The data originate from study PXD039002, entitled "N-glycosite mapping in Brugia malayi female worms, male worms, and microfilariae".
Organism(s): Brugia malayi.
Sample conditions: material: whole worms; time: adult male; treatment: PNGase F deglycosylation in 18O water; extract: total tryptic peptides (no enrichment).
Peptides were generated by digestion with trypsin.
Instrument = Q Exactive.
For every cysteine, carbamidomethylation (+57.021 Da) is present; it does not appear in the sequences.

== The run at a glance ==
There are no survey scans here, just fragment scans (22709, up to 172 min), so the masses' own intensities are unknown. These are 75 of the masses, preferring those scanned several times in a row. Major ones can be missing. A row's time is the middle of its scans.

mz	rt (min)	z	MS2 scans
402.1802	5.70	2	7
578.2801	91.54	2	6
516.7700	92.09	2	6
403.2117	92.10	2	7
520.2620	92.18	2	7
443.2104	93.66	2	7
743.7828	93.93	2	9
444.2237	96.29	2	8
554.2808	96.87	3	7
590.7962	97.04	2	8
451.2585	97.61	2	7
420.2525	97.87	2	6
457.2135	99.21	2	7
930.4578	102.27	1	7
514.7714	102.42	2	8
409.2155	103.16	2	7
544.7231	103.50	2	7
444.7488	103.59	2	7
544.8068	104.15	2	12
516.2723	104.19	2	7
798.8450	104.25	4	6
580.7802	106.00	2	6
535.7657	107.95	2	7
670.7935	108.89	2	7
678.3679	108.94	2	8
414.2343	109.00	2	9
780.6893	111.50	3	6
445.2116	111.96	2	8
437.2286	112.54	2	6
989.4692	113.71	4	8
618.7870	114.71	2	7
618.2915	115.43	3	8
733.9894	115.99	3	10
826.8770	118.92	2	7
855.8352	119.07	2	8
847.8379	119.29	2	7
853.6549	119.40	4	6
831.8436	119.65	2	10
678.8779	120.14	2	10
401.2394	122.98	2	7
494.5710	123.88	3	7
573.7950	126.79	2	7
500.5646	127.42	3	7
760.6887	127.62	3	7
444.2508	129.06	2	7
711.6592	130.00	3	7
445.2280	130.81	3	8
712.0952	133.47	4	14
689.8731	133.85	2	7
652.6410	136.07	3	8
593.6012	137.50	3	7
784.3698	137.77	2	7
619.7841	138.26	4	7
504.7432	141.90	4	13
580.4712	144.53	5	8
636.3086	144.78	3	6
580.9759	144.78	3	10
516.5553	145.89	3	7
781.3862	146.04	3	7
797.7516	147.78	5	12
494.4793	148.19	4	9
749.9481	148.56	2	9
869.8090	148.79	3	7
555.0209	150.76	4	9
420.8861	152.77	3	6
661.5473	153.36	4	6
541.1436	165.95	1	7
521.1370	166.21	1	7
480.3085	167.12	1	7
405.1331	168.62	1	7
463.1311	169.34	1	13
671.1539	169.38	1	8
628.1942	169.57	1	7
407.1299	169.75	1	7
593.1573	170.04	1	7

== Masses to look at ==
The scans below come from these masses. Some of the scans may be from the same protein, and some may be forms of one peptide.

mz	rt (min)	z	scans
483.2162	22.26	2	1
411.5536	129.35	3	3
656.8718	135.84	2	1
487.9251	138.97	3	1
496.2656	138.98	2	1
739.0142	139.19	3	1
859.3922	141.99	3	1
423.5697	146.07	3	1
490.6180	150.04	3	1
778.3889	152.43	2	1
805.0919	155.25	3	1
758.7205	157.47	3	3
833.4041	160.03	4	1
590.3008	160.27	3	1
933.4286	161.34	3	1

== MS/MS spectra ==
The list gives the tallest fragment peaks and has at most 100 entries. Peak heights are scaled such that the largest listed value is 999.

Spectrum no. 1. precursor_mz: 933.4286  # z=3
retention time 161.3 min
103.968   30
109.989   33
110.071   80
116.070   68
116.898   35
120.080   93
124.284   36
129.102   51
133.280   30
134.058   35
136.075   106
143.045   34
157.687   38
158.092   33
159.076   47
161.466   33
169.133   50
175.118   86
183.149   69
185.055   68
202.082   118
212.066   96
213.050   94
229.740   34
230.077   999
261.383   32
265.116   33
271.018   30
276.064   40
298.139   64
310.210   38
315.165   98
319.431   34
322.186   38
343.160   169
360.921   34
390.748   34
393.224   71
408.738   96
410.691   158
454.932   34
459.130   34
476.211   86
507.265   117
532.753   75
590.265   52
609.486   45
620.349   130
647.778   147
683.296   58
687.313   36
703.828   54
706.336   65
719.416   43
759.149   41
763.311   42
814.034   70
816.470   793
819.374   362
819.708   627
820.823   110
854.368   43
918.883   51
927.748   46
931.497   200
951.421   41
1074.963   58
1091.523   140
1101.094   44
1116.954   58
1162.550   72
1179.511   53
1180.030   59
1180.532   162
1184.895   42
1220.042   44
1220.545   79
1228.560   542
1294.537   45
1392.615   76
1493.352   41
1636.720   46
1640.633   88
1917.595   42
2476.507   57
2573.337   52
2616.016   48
Suggested sequence: DNLPPICTHNMLDDACDPVLNAFR
Probability: 98%
Protein: Glycogen [starch] synthase (Bm7873, A0A4E9ETN5)
Fragment ions: imm H at 110.071, imm F at 120.080, y1-NH3 at 158.092, y1 at 175.118, a2 at 202.082, b2-H2O at 212.066, b2-NH3 at 213.050, b2 at 230.077, internal-CD at 276.064, internal-PVL at 310.210, a3 at 315.165, y2 at 322.186, b3 at 343.160, y3 at 393.224, y7^2+ at 408.738, y4 at 507.265, y5 at 620.349, b12^2+ at 703.828, internal-PPICTH at 706.336, y6 at 719.416, y7 at 816.470, y21^3+ at 819.374, y21^3+ M+1 at 819.708, b15^2+ at 854.368, p-NH3^3+ at 927.748, y8 at 931.497, y18^2+ at 1074.963, y9 at 1091.523, y20^2+ at 1180.030, y20^2+ M+1 at 1180.532, y21-NH3^2+ at 1220.042, y21-NH3^2+ M+1 at 1220.545, y21^2+ at 1228.560, y12 at 1392.615

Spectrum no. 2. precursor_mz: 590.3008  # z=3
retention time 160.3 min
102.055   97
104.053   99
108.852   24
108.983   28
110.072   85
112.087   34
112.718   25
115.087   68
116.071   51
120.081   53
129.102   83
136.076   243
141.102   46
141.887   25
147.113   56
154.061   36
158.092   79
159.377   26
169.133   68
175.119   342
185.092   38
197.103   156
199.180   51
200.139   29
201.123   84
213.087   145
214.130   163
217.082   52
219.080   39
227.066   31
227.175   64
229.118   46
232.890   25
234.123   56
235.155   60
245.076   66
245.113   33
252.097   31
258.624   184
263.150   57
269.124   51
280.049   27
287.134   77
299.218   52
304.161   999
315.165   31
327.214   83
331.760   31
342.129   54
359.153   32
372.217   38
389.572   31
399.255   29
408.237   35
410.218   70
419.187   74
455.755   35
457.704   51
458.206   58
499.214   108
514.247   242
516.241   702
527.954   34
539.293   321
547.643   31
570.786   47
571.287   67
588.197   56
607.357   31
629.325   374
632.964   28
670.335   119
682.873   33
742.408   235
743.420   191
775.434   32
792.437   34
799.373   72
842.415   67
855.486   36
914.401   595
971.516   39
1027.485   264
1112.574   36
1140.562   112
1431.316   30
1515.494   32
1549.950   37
Suggested sequence: GRIPDMEDLLLPDER
Probability: 99%
Protein: Glycogen [starch] synthase (Bm7873, A0A4E9ETN5)
Fragment ions: imm E at 102.055, imm M at 104.053, imm R-NH3 at 112.087, y1-NH3 at 158.092, y1 at 175.119, internal-PD-CO at 185.092, b2-NH3 at 197.103, internal-LL-CO at 199.180, internal-DL-CO at 201.123, internal-PD at 213.087, b2 at 214.130, internal-ED-CO at 217.082, internal-ED-H2O at 227.066, internal-LL at 227.175, internal-DL at 229.118, internal-ED at 245.076, y4^2+ at 258.624, y2-NH3 at 287.134, a3 at 299.218, y2 at 304.161, y5^2+ at 315.165, b3 at 327.214, internal-PDE at 342.129, y3 at 419.187, b8^2+ at 457.704, b8^2+ M+1 at 458.206, y4-NH3 at 499.214, b9^2+ at 514.247, y4 at 516.241, b5 at 539.293, b10^2+ at 570.786, internal-PDMED at 588.197, y5 at 629.325, b6 at 670.335, y6 at 742.408, b7 at 799.373, y7 at 855.486, b8 at 914.401, b9 at 1027.485, a10 at 1112.574, b10 at 1140.562

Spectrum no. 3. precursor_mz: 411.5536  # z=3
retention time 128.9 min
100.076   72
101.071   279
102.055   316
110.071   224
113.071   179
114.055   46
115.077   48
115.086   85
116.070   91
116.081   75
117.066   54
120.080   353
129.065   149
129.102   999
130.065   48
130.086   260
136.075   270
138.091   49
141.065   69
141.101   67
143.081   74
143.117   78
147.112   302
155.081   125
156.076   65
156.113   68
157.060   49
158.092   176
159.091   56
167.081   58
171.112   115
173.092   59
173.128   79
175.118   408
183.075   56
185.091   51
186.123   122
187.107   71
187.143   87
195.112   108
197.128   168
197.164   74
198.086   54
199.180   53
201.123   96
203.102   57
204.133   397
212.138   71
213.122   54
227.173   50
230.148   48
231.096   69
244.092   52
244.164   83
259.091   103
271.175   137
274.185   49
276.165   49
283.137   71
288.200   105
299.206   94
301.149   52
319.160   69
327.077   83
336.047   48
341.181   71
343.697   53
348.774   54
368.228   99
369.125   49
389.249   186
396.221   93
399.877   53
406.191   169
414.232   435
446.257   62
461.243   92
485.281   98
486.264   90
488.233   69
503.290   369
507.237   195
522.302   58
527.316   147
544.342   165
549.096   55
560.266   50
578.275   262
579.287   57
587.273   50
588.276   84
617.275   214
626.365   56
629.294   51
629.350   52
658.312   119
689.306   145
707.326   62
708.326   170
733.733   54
Suggested sequence: KGLDIQATSDGK
Probability: 99%
Protein: Large ribosomal subunit protein eL28 (Bma-rpl-28, A0A0H5SG50)
Fragment ions: imm Q at 101.071, y1-H2O at 129.102, y1-NH3 at 130.086, b3-H2O^2+ at 141.101, y1 at 147.112, b2 at 186.123, y2-NH3 at 187.107, y2 at 204.133, b3 at 299.206, y3-H2O at 301.149, y3 at 319.160, b4-H2O at 396.221, y4 at 406.191, b4 at 414.232, y5 at 507.237, b5 at 527.316, y6-H2O at 560.266, y6 at 578.275, y7-NH3 at 689.306
Probably mixed in: KTEEEINTLR (3+), giving y1 at 175.118, b2 at 230.148, y2 at 288.200, y3 at 389.249, b4 at 488.233, y4 at 503.290, b5 at 617.275

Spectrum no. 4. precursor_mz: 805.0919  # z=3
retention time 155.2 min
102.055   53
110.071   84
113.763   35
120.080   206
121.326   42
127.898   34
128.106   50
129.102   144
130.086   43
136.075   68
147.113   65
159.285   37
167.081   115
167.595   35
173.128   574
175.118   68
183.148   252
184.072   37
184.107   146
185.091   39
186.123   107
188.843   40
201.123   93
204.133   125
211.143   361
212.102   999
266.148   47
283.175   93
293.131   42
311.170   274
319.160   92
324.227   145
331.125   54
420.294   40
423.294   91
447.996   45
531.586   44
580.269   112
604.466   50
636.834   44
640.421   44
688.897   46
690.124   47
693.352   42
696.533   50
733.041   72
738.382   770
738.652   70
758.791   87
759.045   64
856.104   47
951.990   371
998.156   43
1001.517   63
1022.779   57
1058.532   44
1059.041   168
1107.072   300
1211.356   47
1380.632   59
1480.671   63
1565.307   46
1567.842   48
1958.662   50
Suggested sequence: SIPNVPLIVTNDKEEAIFNDGK
Probability: 90%
Protein: HotDog ACOT-type domain-containing protein (Bm17573, A0A4E9FQZ4)
Fragment ions: imm E at 102.055, imm F at 120.080, y1-H2O at 129.102, y1-NH3 at 130.086, y1 at 147.113, a2 at 173.128, y2-H2O at 186.123, b2 at 201.123, y2 at 204.133, internal-PNV at 311.170, y3 at 319.160, internal-PLI at 324.227, internal-TND at 331.125, internal-VPLI at 423.294, y5 at 580.269, y6 at 693.352, y20^3+ at 738.382, y17^2+ at 951.990, y18^2+ at 1001.517, y19^2+ at 1058.532, y20^2+ at 1107.072, y13 at 1480.671

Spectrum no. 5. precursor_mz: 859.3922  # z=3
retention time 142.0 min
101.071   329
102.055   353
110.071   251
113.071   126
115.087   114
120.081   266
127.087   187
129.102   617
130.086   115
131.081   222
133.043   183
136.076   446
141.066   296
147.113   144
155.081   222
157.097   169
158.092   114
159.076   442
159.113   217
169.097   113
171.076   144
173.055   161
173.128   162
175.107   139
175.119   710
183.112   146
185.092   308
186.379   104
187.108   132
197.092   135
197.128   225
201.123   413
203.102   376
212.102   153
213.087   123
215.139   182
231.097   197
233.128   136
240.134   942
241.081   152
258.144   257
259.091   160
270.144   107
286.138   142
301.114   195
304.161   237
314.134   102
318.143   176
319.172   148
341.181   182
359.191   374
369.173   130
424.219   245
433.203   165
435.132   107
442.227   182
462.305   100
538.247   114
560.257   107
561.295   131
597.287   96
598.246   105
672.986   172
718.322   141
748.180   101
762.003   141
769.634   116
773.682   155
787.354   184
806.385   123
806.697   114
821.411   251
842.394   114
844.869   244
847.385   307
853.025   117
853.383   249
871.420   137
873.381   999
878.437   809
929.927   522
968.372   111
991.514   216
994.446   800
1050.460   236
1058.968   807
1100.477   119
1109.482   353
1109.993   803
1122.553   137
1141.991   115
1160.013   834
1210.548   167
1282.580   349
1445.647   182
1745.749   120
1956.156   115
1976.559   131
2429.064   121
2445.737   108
Suggested sequence: ASVTTEELGDQYCMLGPYKEER
Probability: 99%
Protein: Glycogen [starch] synthase (Bm7873, A0A4E9ETN5)
Fragment ions: imm Q at 101.071, imm E at 102.055, internal-GP-CO at 127.087, a2 at 131.081, imm C(cam) at 133.043, imm Y at 136.076, b2-H2O at 141.066, internal-GP at 155.081, y1-NH3 at 158.092, b2 at 159.076, internal-SV-CO at 159.113, internal-SV-H2O at 169.097, internal-GD at 173.055, internal-VT-CO at 173.128, internal-TT-CO at 175.107, y1 at 175.119, internal-VT-H2O at 183.112, internal-TT-H2O at 185.092, internal-SV at 187.108, internal-VT at 201.123, internal-TT at 203.102, internal-TE-H2O at 213.087, internal-TE at 231.097, b3-H2O at 240.134, internal-EE-H2O at 241.081, b3 at 258.144, internal-EE at 259.091, internal-LGD at 286.138, internal-GDQ at 301.114, y2 at 304.161, internal-GPY at 318.143, b4-H2O at 341.181, b4 at 359.191, y3 at 433.203, b5-H2O at 442.227, y4 at 561.295, b7 at 718.322, y19^3+ at 773.682, y12^2+ at 787.354, y20^3+ at 806.697, y6 at 821.411, y13^2+ at 844.869, p-H2O^3+ at 853.383, y14^2+ at 873.381, y7 at 878.437, y15^2+ at 929.927, y8 at 991.514, y16^2+ at 994.446, y17-NH3^2+ at 1050.460, y17^2+ at 1058.968, y18-H2O^2+ at 1100.477, y18^2+ at 1109.482, y18^2+ M+1 at 1109.993, y9 at 1122.553, y19^2+ at 1160.013, y10 at 1282.580, y11 at 1445.647, y14 at 1745.749

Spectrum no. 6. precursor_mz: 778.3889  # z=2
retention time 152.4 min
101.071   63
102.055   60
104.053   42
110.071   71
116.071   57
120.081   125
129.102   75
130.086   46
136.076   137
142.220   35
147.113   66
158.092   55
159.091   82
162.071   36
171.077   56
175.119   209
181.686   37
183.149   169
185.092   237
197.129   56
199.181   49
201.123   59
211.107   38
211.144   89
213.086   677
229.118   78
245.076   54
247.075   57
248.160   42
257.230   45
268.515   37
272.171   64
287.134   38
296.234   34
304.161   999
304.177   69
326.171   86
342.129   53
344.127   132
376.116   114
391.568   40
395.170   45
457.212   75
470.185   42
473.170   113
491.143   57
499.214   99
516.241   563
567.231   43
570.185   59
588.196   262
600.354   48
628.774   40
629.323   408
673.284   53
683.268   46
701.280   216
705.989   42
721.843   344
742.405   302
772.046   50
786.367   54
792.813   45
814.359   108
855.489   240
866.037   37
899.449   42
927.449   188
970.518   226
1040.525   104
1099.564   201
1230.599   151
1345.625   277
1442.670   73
Relative to scan 2, this peptide measures about 213.12 Da lighter. Recurring here: that scan's y1, y2, y4, y5, y6 and y7. Shifted by that mass: that scan's b5 to 326.171 (b3 here), b6 to 457.212 (b4 here), b8 to 701.280 (b6 here), b9 to 814.359 (b7 here), b10 to 927.449 (b8 here).
Suggested sequence: IPDMEDLLLPDER
Probability: 99%
Protein: Glycogen [starch] synthase (Bm7873, A0A4E9ETN5)
Fragment ions: imm E at 102.055, imm M at 104.053, y1-NH3 at 158.092, y1 at 175.119, a2 at 183.149, internal-PD-CO at 185.092, internal-DL-CO at 201.123, b2 at 211.144, internal-PD at 213.086, internal-DL at 229.118, internal-ED at 245.076, internal-DM at 247.075, y2-NH3 at 287.134, y2 at 304.161, b3 at 326.171, internal-PDE at 342.129, internal-PDM at 344.127, internal-DME at 376.116, b4 at 457.212, internal-PDME at 473.170, internal-DMED at 491.143, y4-NH3 at 499.214, y4 at 516.241, internal-PDMED at 588.196, y5 at 629.323, a6 at 673.284, b6-H2O at 683.268, b6 at 701.280, y12^2+ at 721.843, y6 at 742.405, a7 at 786.367, b7 at 814.359, y7 at 855.489, a8 at 899.449, b8 at 927.449, y8 at 970.518, b9 at 1040.525, y9 at 1099.564, y10 at 1230.599, y11 at 1345.625, y12 at 1442.670

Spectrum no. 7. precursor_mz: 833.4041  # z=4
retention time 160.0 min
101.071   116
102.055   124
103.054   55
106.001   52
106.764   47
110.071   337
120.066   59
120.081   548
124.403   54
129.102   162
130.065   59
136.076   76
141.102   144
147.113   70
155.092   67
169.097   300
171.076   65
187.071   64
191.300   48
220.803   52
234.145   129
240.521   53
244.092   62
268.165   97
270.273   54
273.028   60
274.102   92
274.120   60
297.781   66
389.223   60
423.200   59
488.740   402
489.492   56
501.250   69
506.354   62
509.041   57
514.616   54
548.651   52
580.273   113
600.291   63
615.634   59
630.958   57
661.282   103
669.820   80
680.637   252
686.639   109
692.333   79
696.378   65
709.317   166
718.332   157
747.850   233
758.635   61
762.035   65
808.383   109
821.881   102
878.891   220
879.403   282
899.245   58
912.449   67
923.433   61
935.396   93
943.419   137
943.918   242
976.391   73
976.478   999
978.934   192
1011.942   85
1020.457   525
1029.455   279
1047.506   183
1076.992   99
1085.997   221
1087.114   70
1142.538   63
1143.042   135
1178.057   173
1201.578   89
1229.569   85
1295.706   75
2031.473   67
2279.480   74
Suggested sequence: RVPNTQSESETHQFDEATLLAPAVENMTSK
Probability: 99%
Protein: BMA-PES-22 (Bma-pes-22, A0A0K0JGC2)
Fragment ions: imm Q at 101.071, imm E at 102.055, imm H at 110.071, imm F at 120.081, y1-H2O at 129.102, internal-AP-CO at 141.102, y1 at 147.113, internal-AP at 169.097, y2 at 234.145, internal-EN at 244.092, internal-PAV at 268.165, y9^2+ at 488.740, y5 at 580.273, b18^3+ at 686.639, b6 at 696.378, y6 at 709.317, b13^2+ at 747.850, b20^3+ at 762.035, y7 at 808.383, b15^2+ at 878.891, b8 at 912.449, b16^2+ at 943.419, b16^2+ M+1 at 943.918, y9 at 976.478, b17^2+ at 978.934, b18-H2O^2+ at 1020.457, b18^2+ at 1029.455, y10 at 1047.506, b19-H2O^2+ at 1076.992, b19^2+ at 1085.997, b20^2+ at 1142.538, b20^2+ M+1 at 1143.042, b21^2+ at 1178.057, a11 at 1201.578, b11 at 1229.569

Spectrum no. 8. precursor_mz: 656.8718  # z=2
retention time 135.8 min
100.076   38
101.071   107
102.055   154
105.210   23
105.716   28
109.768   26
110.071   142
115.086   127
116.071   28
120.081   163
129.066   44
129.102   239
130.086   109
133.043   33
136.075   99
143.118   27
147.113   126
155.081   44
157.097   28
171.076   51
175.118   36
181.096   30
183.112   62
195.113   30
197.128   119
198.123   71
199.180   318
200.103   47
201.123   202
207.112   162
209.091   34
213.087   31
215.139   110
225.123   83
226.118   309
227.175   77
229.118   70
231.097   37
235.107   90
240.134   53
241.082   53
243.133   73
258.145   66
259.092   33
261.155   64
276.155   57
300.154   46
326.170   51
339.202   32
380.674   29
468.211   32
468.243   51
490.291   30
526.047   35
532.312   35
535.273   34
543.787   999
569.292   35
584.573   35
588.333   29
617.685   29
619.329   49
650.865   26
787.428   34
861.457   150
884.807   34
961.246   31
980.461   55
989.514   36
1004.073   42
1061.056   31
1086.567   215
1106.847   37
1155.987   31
Suggested sequence: LIPQLEETIEK
Probability: 99%
Protein: cGMP-dependent protein kinase egl-4 (Bma-pkg-1, A0A1U7F0T0)
Fragment ions: imm Q at 101.071, imm E at 102.055, y1-H2O at 129.102, y1-NH3 at 130.086, y1 at 147.113, a2 at 199.180, b2 at 227.175, y2-H2O at 258.145, y2 at 276.155, internal-IPQ at 339.202, internal-PQLE at 468.243, y4 at 490.291, y9-NH3^2+ at 535.273, y9^2+ at 543.787, y5 at 619.329, y7 at 861.457, y8 at 989.514, y9 at 1086.567

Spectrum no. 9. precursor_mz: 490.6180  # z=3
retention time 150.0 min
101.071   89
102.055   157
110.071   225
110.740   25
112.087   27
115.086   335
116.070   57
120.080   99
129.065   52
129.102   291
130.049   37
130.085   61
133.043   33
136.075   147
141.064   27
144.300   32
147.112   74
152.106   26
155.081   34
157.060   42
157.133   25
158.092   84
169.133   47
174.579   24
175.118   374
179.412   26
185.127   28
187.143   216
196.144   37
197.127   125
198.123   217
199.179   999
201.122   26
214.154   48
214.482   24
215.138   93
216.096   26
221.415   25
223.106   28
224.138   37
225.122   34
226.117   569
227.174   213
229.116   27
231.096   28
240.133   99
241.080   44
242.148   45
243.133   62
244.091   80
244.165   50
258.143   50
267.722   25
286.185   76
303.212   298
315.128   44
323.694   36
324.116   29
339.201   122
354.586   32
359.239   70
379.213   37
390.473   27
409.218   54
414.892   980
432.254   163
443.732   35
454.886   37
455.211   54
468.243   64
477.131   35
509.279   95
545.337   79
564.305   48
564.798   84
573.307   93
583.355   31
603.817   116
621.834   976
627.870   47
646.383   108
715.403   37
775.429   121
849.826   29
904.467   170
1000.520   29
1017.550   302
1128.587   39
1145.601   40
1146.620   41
Suggested sequence: LIPQLEETIEKR via the M+1 peak
Probability: 99%
Protein: cGMP-dependent protein kinase egl-4 (Bma-pkg-1, A0A1U7F0T0)
Fragment ions: imm Q at 101.071, imm E at 102.055, imm R-NH3 at 112.087, y1-NH3 at 158.092, y1 at 175.118, internal-TI-CO at 187.143, internal-TI-H2O at 197.127, internal-PQ-CO at 198.123, a2 at 199.179, internal-QL-CO at 214.154, internal-TI at 215.138, internal-LE-H2O at 225.122, internal-PQ at 226.117, b2 at 227.174, internal-ET at 231.096, internal-EK-H2O at 240.133, internal-QL at 242.148, internal-LE at 243.133, internal-EK at 258.143, y2-NH3 at 286.185, y2 at 303.212, y5^2+ at 323.694, internal-IPQ at 339.201, y6-H2O^2+ at 379.213, y10^3+ at 414.892, y3 at 432.254, y7-H2O^2+ at 443.732, internal-PQLE at 468.243, y8^2+ at 509.279, y4 at 545.337, y9-H2O^2+ at 564.305, y9-NH3^2+ at 564.798, y9^2+ at 573.307, y10^2+ at 621.834, y5 at 646.383, y6 at 775.429, y7 at 904.467, y8-NH3 at 1000.520, y8 at 1017.550, y9-NH3 at 1128.587, y9 at 1145.601

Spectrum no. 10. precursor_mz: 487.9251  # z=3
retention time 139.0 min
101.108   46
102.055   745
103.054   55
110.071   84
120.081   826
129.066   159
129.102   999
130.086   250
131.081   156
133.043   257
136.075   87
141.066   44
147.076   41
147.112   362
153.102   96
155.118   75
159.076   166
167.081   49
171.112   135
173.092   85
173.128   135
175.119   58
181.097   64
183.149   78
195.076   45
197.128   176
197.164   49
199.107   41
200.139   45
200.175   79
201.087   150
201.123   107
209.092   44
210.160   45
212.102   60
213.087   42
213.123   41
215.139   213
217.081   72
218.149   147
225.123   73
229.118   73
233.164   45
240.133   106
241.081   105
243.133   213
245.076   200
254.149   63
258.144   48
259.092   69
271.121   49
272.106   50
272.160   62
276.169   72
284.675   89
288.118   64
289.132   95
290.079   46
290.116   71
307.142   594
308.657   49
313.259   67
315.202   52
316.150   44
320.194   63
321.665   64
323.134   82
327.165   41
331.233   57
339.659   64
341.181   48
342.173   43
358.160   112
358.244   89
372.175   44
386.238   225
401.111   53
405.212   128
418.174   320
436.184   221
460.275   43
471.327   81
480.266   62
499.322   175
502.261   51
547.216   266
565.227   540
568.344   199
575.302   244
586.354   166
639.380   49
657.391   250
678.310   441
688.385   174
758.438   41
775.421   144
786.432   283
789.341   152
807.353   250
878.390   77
Suggested sequence: FKEPNASIDELAK
Probability: 99%
Protein: Glycogen [starch] synthase (Bm7873, A0A4E9ETN5)
Fragment ions: imm K at 101.108, imm E at 102.055, imm F at 120.081, y1-H2O at 129.102, y1-NH3 at 130.086, y1 at 147.112, y2-H2O at 200.139, y2-NH3 at 201.123, y2 at 218.149, b2 at 276.169, b5^2+ at 308.657, y3 at 331.233, b3 at 405.212, y4 at 460.275, b4 at 502.261, y5 at 575.302, y6 at 688.385, y7 at 775.421
Probably mixed in: KVSALSAELEECK (3+), giving y2 at 307.142, b3 at 315.202, b4 at 386.238, y3 at 436.184, b5 at 499.322, y4 at 565.227, b6 at 586.354, b7 at 657.391, y5 at 678.310, b8 at 786.432, y6 at 807.353, y7 at 878.390

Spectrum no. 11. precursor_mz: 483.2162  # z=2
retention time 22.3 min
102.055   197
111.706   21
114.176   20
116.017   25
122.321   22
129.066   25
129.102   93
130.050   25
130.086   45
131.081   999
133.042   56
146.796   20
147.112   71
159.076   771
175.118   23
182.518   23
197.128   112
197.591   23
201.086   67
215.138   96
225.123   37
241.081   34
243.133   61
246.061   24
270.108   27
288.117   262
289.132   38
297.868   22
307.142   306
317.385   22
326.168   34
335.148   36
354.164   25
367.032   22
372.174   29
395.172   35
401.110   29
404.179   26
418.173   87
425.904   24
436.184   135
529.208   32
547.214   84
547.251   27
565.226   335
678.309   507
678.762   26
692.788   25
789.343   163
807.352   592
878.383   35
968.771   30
Suggested sequence: no confident match

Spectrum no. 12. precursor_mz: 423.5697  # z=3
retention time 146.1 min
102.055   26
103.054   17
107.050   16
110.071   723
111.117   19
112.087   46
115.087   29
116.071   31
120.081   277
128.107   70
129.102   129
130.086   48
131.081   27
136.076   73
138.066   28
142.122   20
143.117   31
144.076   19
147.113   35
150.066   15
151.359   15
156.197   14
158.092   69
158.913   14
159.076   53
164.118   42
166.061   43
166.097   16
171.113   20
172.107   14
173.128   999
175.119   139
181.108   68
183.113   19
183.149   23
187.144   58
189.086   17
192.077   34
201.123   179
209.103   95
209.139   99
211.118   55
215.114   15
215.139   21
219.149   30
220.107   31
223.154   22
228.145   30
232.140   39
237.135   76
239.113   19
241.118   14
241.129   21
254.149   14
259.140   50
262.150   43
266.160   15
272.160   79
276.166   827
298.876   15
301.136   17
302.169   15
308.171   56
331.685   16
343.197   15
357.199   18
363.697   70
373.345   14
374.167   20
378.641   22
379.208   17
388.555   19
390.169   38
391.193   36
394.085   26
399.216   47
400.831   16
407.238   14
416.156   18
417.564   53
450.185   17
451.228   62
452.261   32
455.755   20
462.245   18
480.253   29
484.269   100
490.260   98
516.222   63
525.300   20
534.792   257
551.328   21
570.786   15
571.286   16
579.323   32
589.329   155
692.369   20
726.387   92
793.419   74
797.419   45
Suggested sequence: SLTGLAHVVDTR
Probability: 99%
Protein: Bm5678 (Bm5678, A0A0J9Y5L2)
Fragment ions: imm H at 110.071, imm R-NH3 at 112.087, internal-TG-CO at 131.081, internal-GL-CO at 143.117, y1-NH3 at 158.092, internal-TG at 159.076, internal-GL at 171.113, a2 at 173.128, y1 at 175.119, internal-AH-CO at 181.108, b2-H2O at 183.113, internal-LT-CO at 187.144, b2 at 201.123, internal-AH at 209.103, internal-HV-CO at 209.139, internal-LT at 215.139, internal-HV at 237.135, internal-LTG-H2O at 254.149, y2-NH3 at 259.140, internal-LTG at 272.160, y2 at 276.166, b3 at 302.169, internal-AHV at 308.171, b7-H2O^2+ at 331.685, internal-TGLA at 343.197, y6^2+ at 363.697, y3-NH3 at 374.167, internal-GLAH at 379.208, y3 at 391.193, y7^2+ at 399.216, internal-AHVV at 407.238, p-H2O^3+ at 417.564, internal-HVVD at 451.228, y8^2+ at 455.755, y9^2+ at 484.269, y4 at 490.260, b6-H2O at 525.300, y10^2+ at 534.792, y5 at 589.329, y6 at 726.387, y7 at 797.419

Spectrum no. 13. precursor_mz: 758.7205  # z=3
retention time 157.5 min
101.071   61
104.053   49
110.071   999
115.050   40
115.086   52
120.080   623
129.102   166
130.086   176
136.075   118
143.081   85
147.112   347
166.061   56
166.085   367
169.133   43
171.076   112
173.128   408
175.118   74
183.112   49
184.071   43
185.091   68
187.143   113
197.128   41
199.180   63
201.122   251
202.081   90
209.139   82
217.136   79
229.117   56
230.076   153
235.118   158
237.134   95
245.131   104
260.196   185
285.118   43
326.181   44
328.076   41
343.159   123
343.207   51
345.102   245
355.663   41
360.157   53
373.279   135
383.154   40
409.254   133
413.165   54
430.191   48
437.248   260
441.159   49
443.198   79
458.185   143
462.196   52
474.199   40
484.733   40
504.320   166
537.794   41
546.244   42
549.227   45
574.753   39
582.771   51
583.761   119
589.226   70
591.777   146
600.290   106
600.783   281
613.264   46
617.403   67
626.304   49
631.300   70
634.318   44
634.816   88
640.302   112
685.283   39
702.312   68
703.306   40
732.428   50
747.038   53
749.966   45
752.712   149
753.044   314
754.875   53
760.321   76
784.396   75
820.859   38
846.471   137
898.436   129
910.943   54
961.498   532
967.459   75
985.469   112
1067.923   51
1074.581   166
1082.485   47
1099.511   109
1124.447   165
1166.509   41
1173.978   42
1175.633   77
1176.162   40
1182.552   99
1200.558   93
Suggested sequence: none found

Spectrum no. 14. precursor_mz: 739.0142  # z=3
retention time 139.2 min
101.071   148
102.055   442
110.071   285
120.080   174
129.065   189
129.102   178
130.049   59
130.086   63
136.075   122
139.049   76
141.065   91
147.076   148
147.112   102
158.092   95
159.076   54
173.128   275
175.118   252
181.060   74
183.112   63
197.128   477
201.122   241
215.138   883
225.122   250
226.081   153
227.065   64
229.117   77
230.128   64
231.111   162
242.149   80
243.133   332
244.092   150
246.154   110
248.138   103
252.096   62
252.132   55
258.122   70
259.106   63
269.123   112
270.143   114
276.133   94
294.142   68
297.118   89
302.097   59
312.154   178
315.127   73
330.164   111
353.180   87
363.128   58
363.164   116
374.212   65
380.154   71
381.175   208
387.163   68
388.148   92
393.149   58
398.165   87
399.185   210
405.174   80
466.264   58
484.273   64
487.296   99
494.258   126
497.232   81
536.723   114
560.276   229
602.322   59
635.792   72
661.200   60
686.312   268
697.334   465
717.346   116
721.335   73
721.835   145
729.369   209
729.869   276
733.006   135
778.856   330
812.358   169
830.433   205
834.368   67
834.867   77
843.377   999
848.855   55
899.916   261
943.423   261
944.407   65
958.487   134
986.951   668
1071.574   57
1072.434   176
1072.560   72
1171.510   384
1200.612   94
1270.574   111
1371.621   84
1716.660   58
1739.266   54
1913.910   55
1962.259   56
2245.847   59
Suggested sequence: ELSSIENATVVEMDHGEQAR
Probability: 99%
Protein: Glycogen [starch] synthase (Bm7873, A0A4E9ETN5)
Fragment ions: imm Q at 101.071, a1 at 102.055, imm H at 110.071, y1-NH3 at 158.092, internal-LS-CO at 173.128, y1 at 175.118, internal-LS-H2O at 183.112, internal-LS at 201.122, a2 at 215.138, b2-H2O at 225.122, internal-EN-H2O at 226.081, internal-VE at 229.117, b2 at 243.133, internal-EN at 244.092, y2 at 246.154, y4^2+ at 252.132, internal-ENA-H2O at 297.118, b3-H2O at 312.154, internal-ENA at 315.127, b3 at 330.164, y3 at 374.212, b4-H2O at 399.185, y9^2+ at 536.723, y5 at 560.276, y11^2+ at 635.792, y12^2+ at 686.312, y6 at 697.334, y13^2+ at 721.835, p-H2O^3+ at 733.006, y14^2+ at 778.856, y7 at 812.358, y15-H2O^2+ at 834.368, y15-NH3^2+ at 834.867, y15^2+ at 843.377, y16^2+ at 899.916, y18^2+ at 986.951, y9 at 1072.434, y10 at 1171.510, y11 at 1270.574, y12 at 1371.621

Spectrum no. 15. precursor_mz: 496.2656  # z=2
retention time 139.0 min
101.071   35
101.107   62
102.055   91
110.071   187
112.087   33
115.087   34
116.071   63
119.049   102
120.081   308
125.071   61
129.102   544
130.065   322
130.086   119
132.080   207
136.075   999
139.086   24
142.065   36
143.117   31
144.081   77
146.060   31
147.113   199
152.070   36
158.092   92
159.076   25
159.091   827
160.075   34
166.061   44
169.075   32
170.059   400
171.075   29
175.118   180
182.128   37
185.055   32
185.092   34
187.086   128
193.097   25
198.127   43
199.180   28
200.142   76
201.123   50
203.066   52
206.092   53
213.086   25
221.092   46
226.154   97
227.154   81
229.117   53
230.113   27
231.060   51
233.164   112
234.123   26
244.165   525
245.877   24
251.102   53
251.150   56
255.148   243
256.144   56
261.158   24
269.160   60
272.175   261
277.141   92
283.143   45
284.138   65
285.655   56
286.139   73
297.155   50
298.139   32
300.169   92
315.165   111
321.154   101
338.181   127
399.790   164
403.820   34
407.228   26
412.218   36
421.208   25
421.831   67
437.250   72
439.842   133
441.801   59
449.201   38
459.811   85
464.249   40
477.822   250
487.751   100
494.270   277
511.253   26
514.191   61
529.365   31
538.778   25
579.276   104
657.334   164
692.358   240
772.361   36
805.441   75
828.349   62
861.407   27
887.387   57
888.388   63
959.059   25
Suggested sequence: WLIDGYPK
Probability: 99%
Protein: Glycogen [starch] synthase (Bm7873, A0A4E9ETN5)
Fragment ions: imm K at 101.107, y1-H2O at 129.102, y1-NH3 at 130.086, imm Y at 136.075, y1 at 147.113, imm W at 159.091, y2-H2O at 226.154, y2 at 244.165, a2 at 272.175, internal-IDG at 286.139, b2 at 300.169, y3 at 407.228, internal-IDGY at 449.201, y4 at 464.249, p-NH3^2+ at 487.751, y5 at 579.276, y6 at 692.358, y7 at 805.441

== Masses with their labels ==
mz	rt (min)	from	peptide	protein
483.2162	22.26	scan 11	unassigned	-
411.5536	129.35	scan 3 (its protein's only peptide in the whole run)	KGLDIQATSDGK	Bma-rpl-28 (rests on one peptide)
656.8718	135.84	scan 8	LIPQLEETIEK	Bma-pkg-1
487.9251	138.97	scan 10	FKEPNASIDELAK	Glycogen [starch] synthase (A0A4E9ETN5)
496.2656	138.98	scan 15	WLIDGYPK	Glycogen [starch] synthase (A0A4E9ETN5)
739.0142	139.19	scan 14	ELSSIENATVVEMDHGEQAR	Glycogen [starch] synthase (A0A4E9ETN5)
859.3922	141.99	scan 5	ASVTTEELGDQYCMLGPYKEER	Glycogen [starch] synthase (A0A4E9ETN5)
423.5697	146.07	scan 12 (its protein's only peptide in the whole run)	SLTGLAHVVDTR	Bm5678 (A0A0J9Y5L2) (rests on one peptide)
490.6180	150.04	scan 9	LIPQLEETIEKR via the M+1 peak	Bma-pkg-1
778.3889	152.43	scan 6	IPDMEDLLLPDER	Glycogen [starch] synthase (A0A4E9ETN5)
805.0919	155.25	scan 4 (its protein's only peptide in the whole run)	SIPNVPLIVTNDKEEAIFNDGK	HotDog ACOT-type domain-containing protein (A0A4E9FQZ4) (rests on one peptide)
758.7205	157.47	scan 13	unassigned	-
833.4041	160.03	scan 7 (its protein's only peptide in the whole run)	RVPNTQSESETHQFDEATLLAPAVENMTSK	Bma-pes-22 (rests on one peptide)
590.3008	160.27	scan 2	GRIPDMEDLLLPDER	Glycogen [starch] synthase (A0A4E9ETN5)
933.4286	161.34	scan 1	DNLPPICTHNMLDDACDPVLNAFR	Glycogen [starch] synthase (A0A4E9ETN5)

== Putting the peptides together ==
- Scans 1, 2, 5, 6, 10, 14 and 15: 7 peptides of Glycogen [starch] synthase (Bm7873, A0A4E9ETN5). These scans cover residues 23-42, 70-91, 125-132, 450-464, 477-500 and 596-608 of its 711 residues.
- Scans 8 and 9: 2 peptides of cGMP-dependent protein kinase egl-4 (Bma-pkg-1, A0A1U7F0T0). These scans cover residues 129-140 of its 840 residues.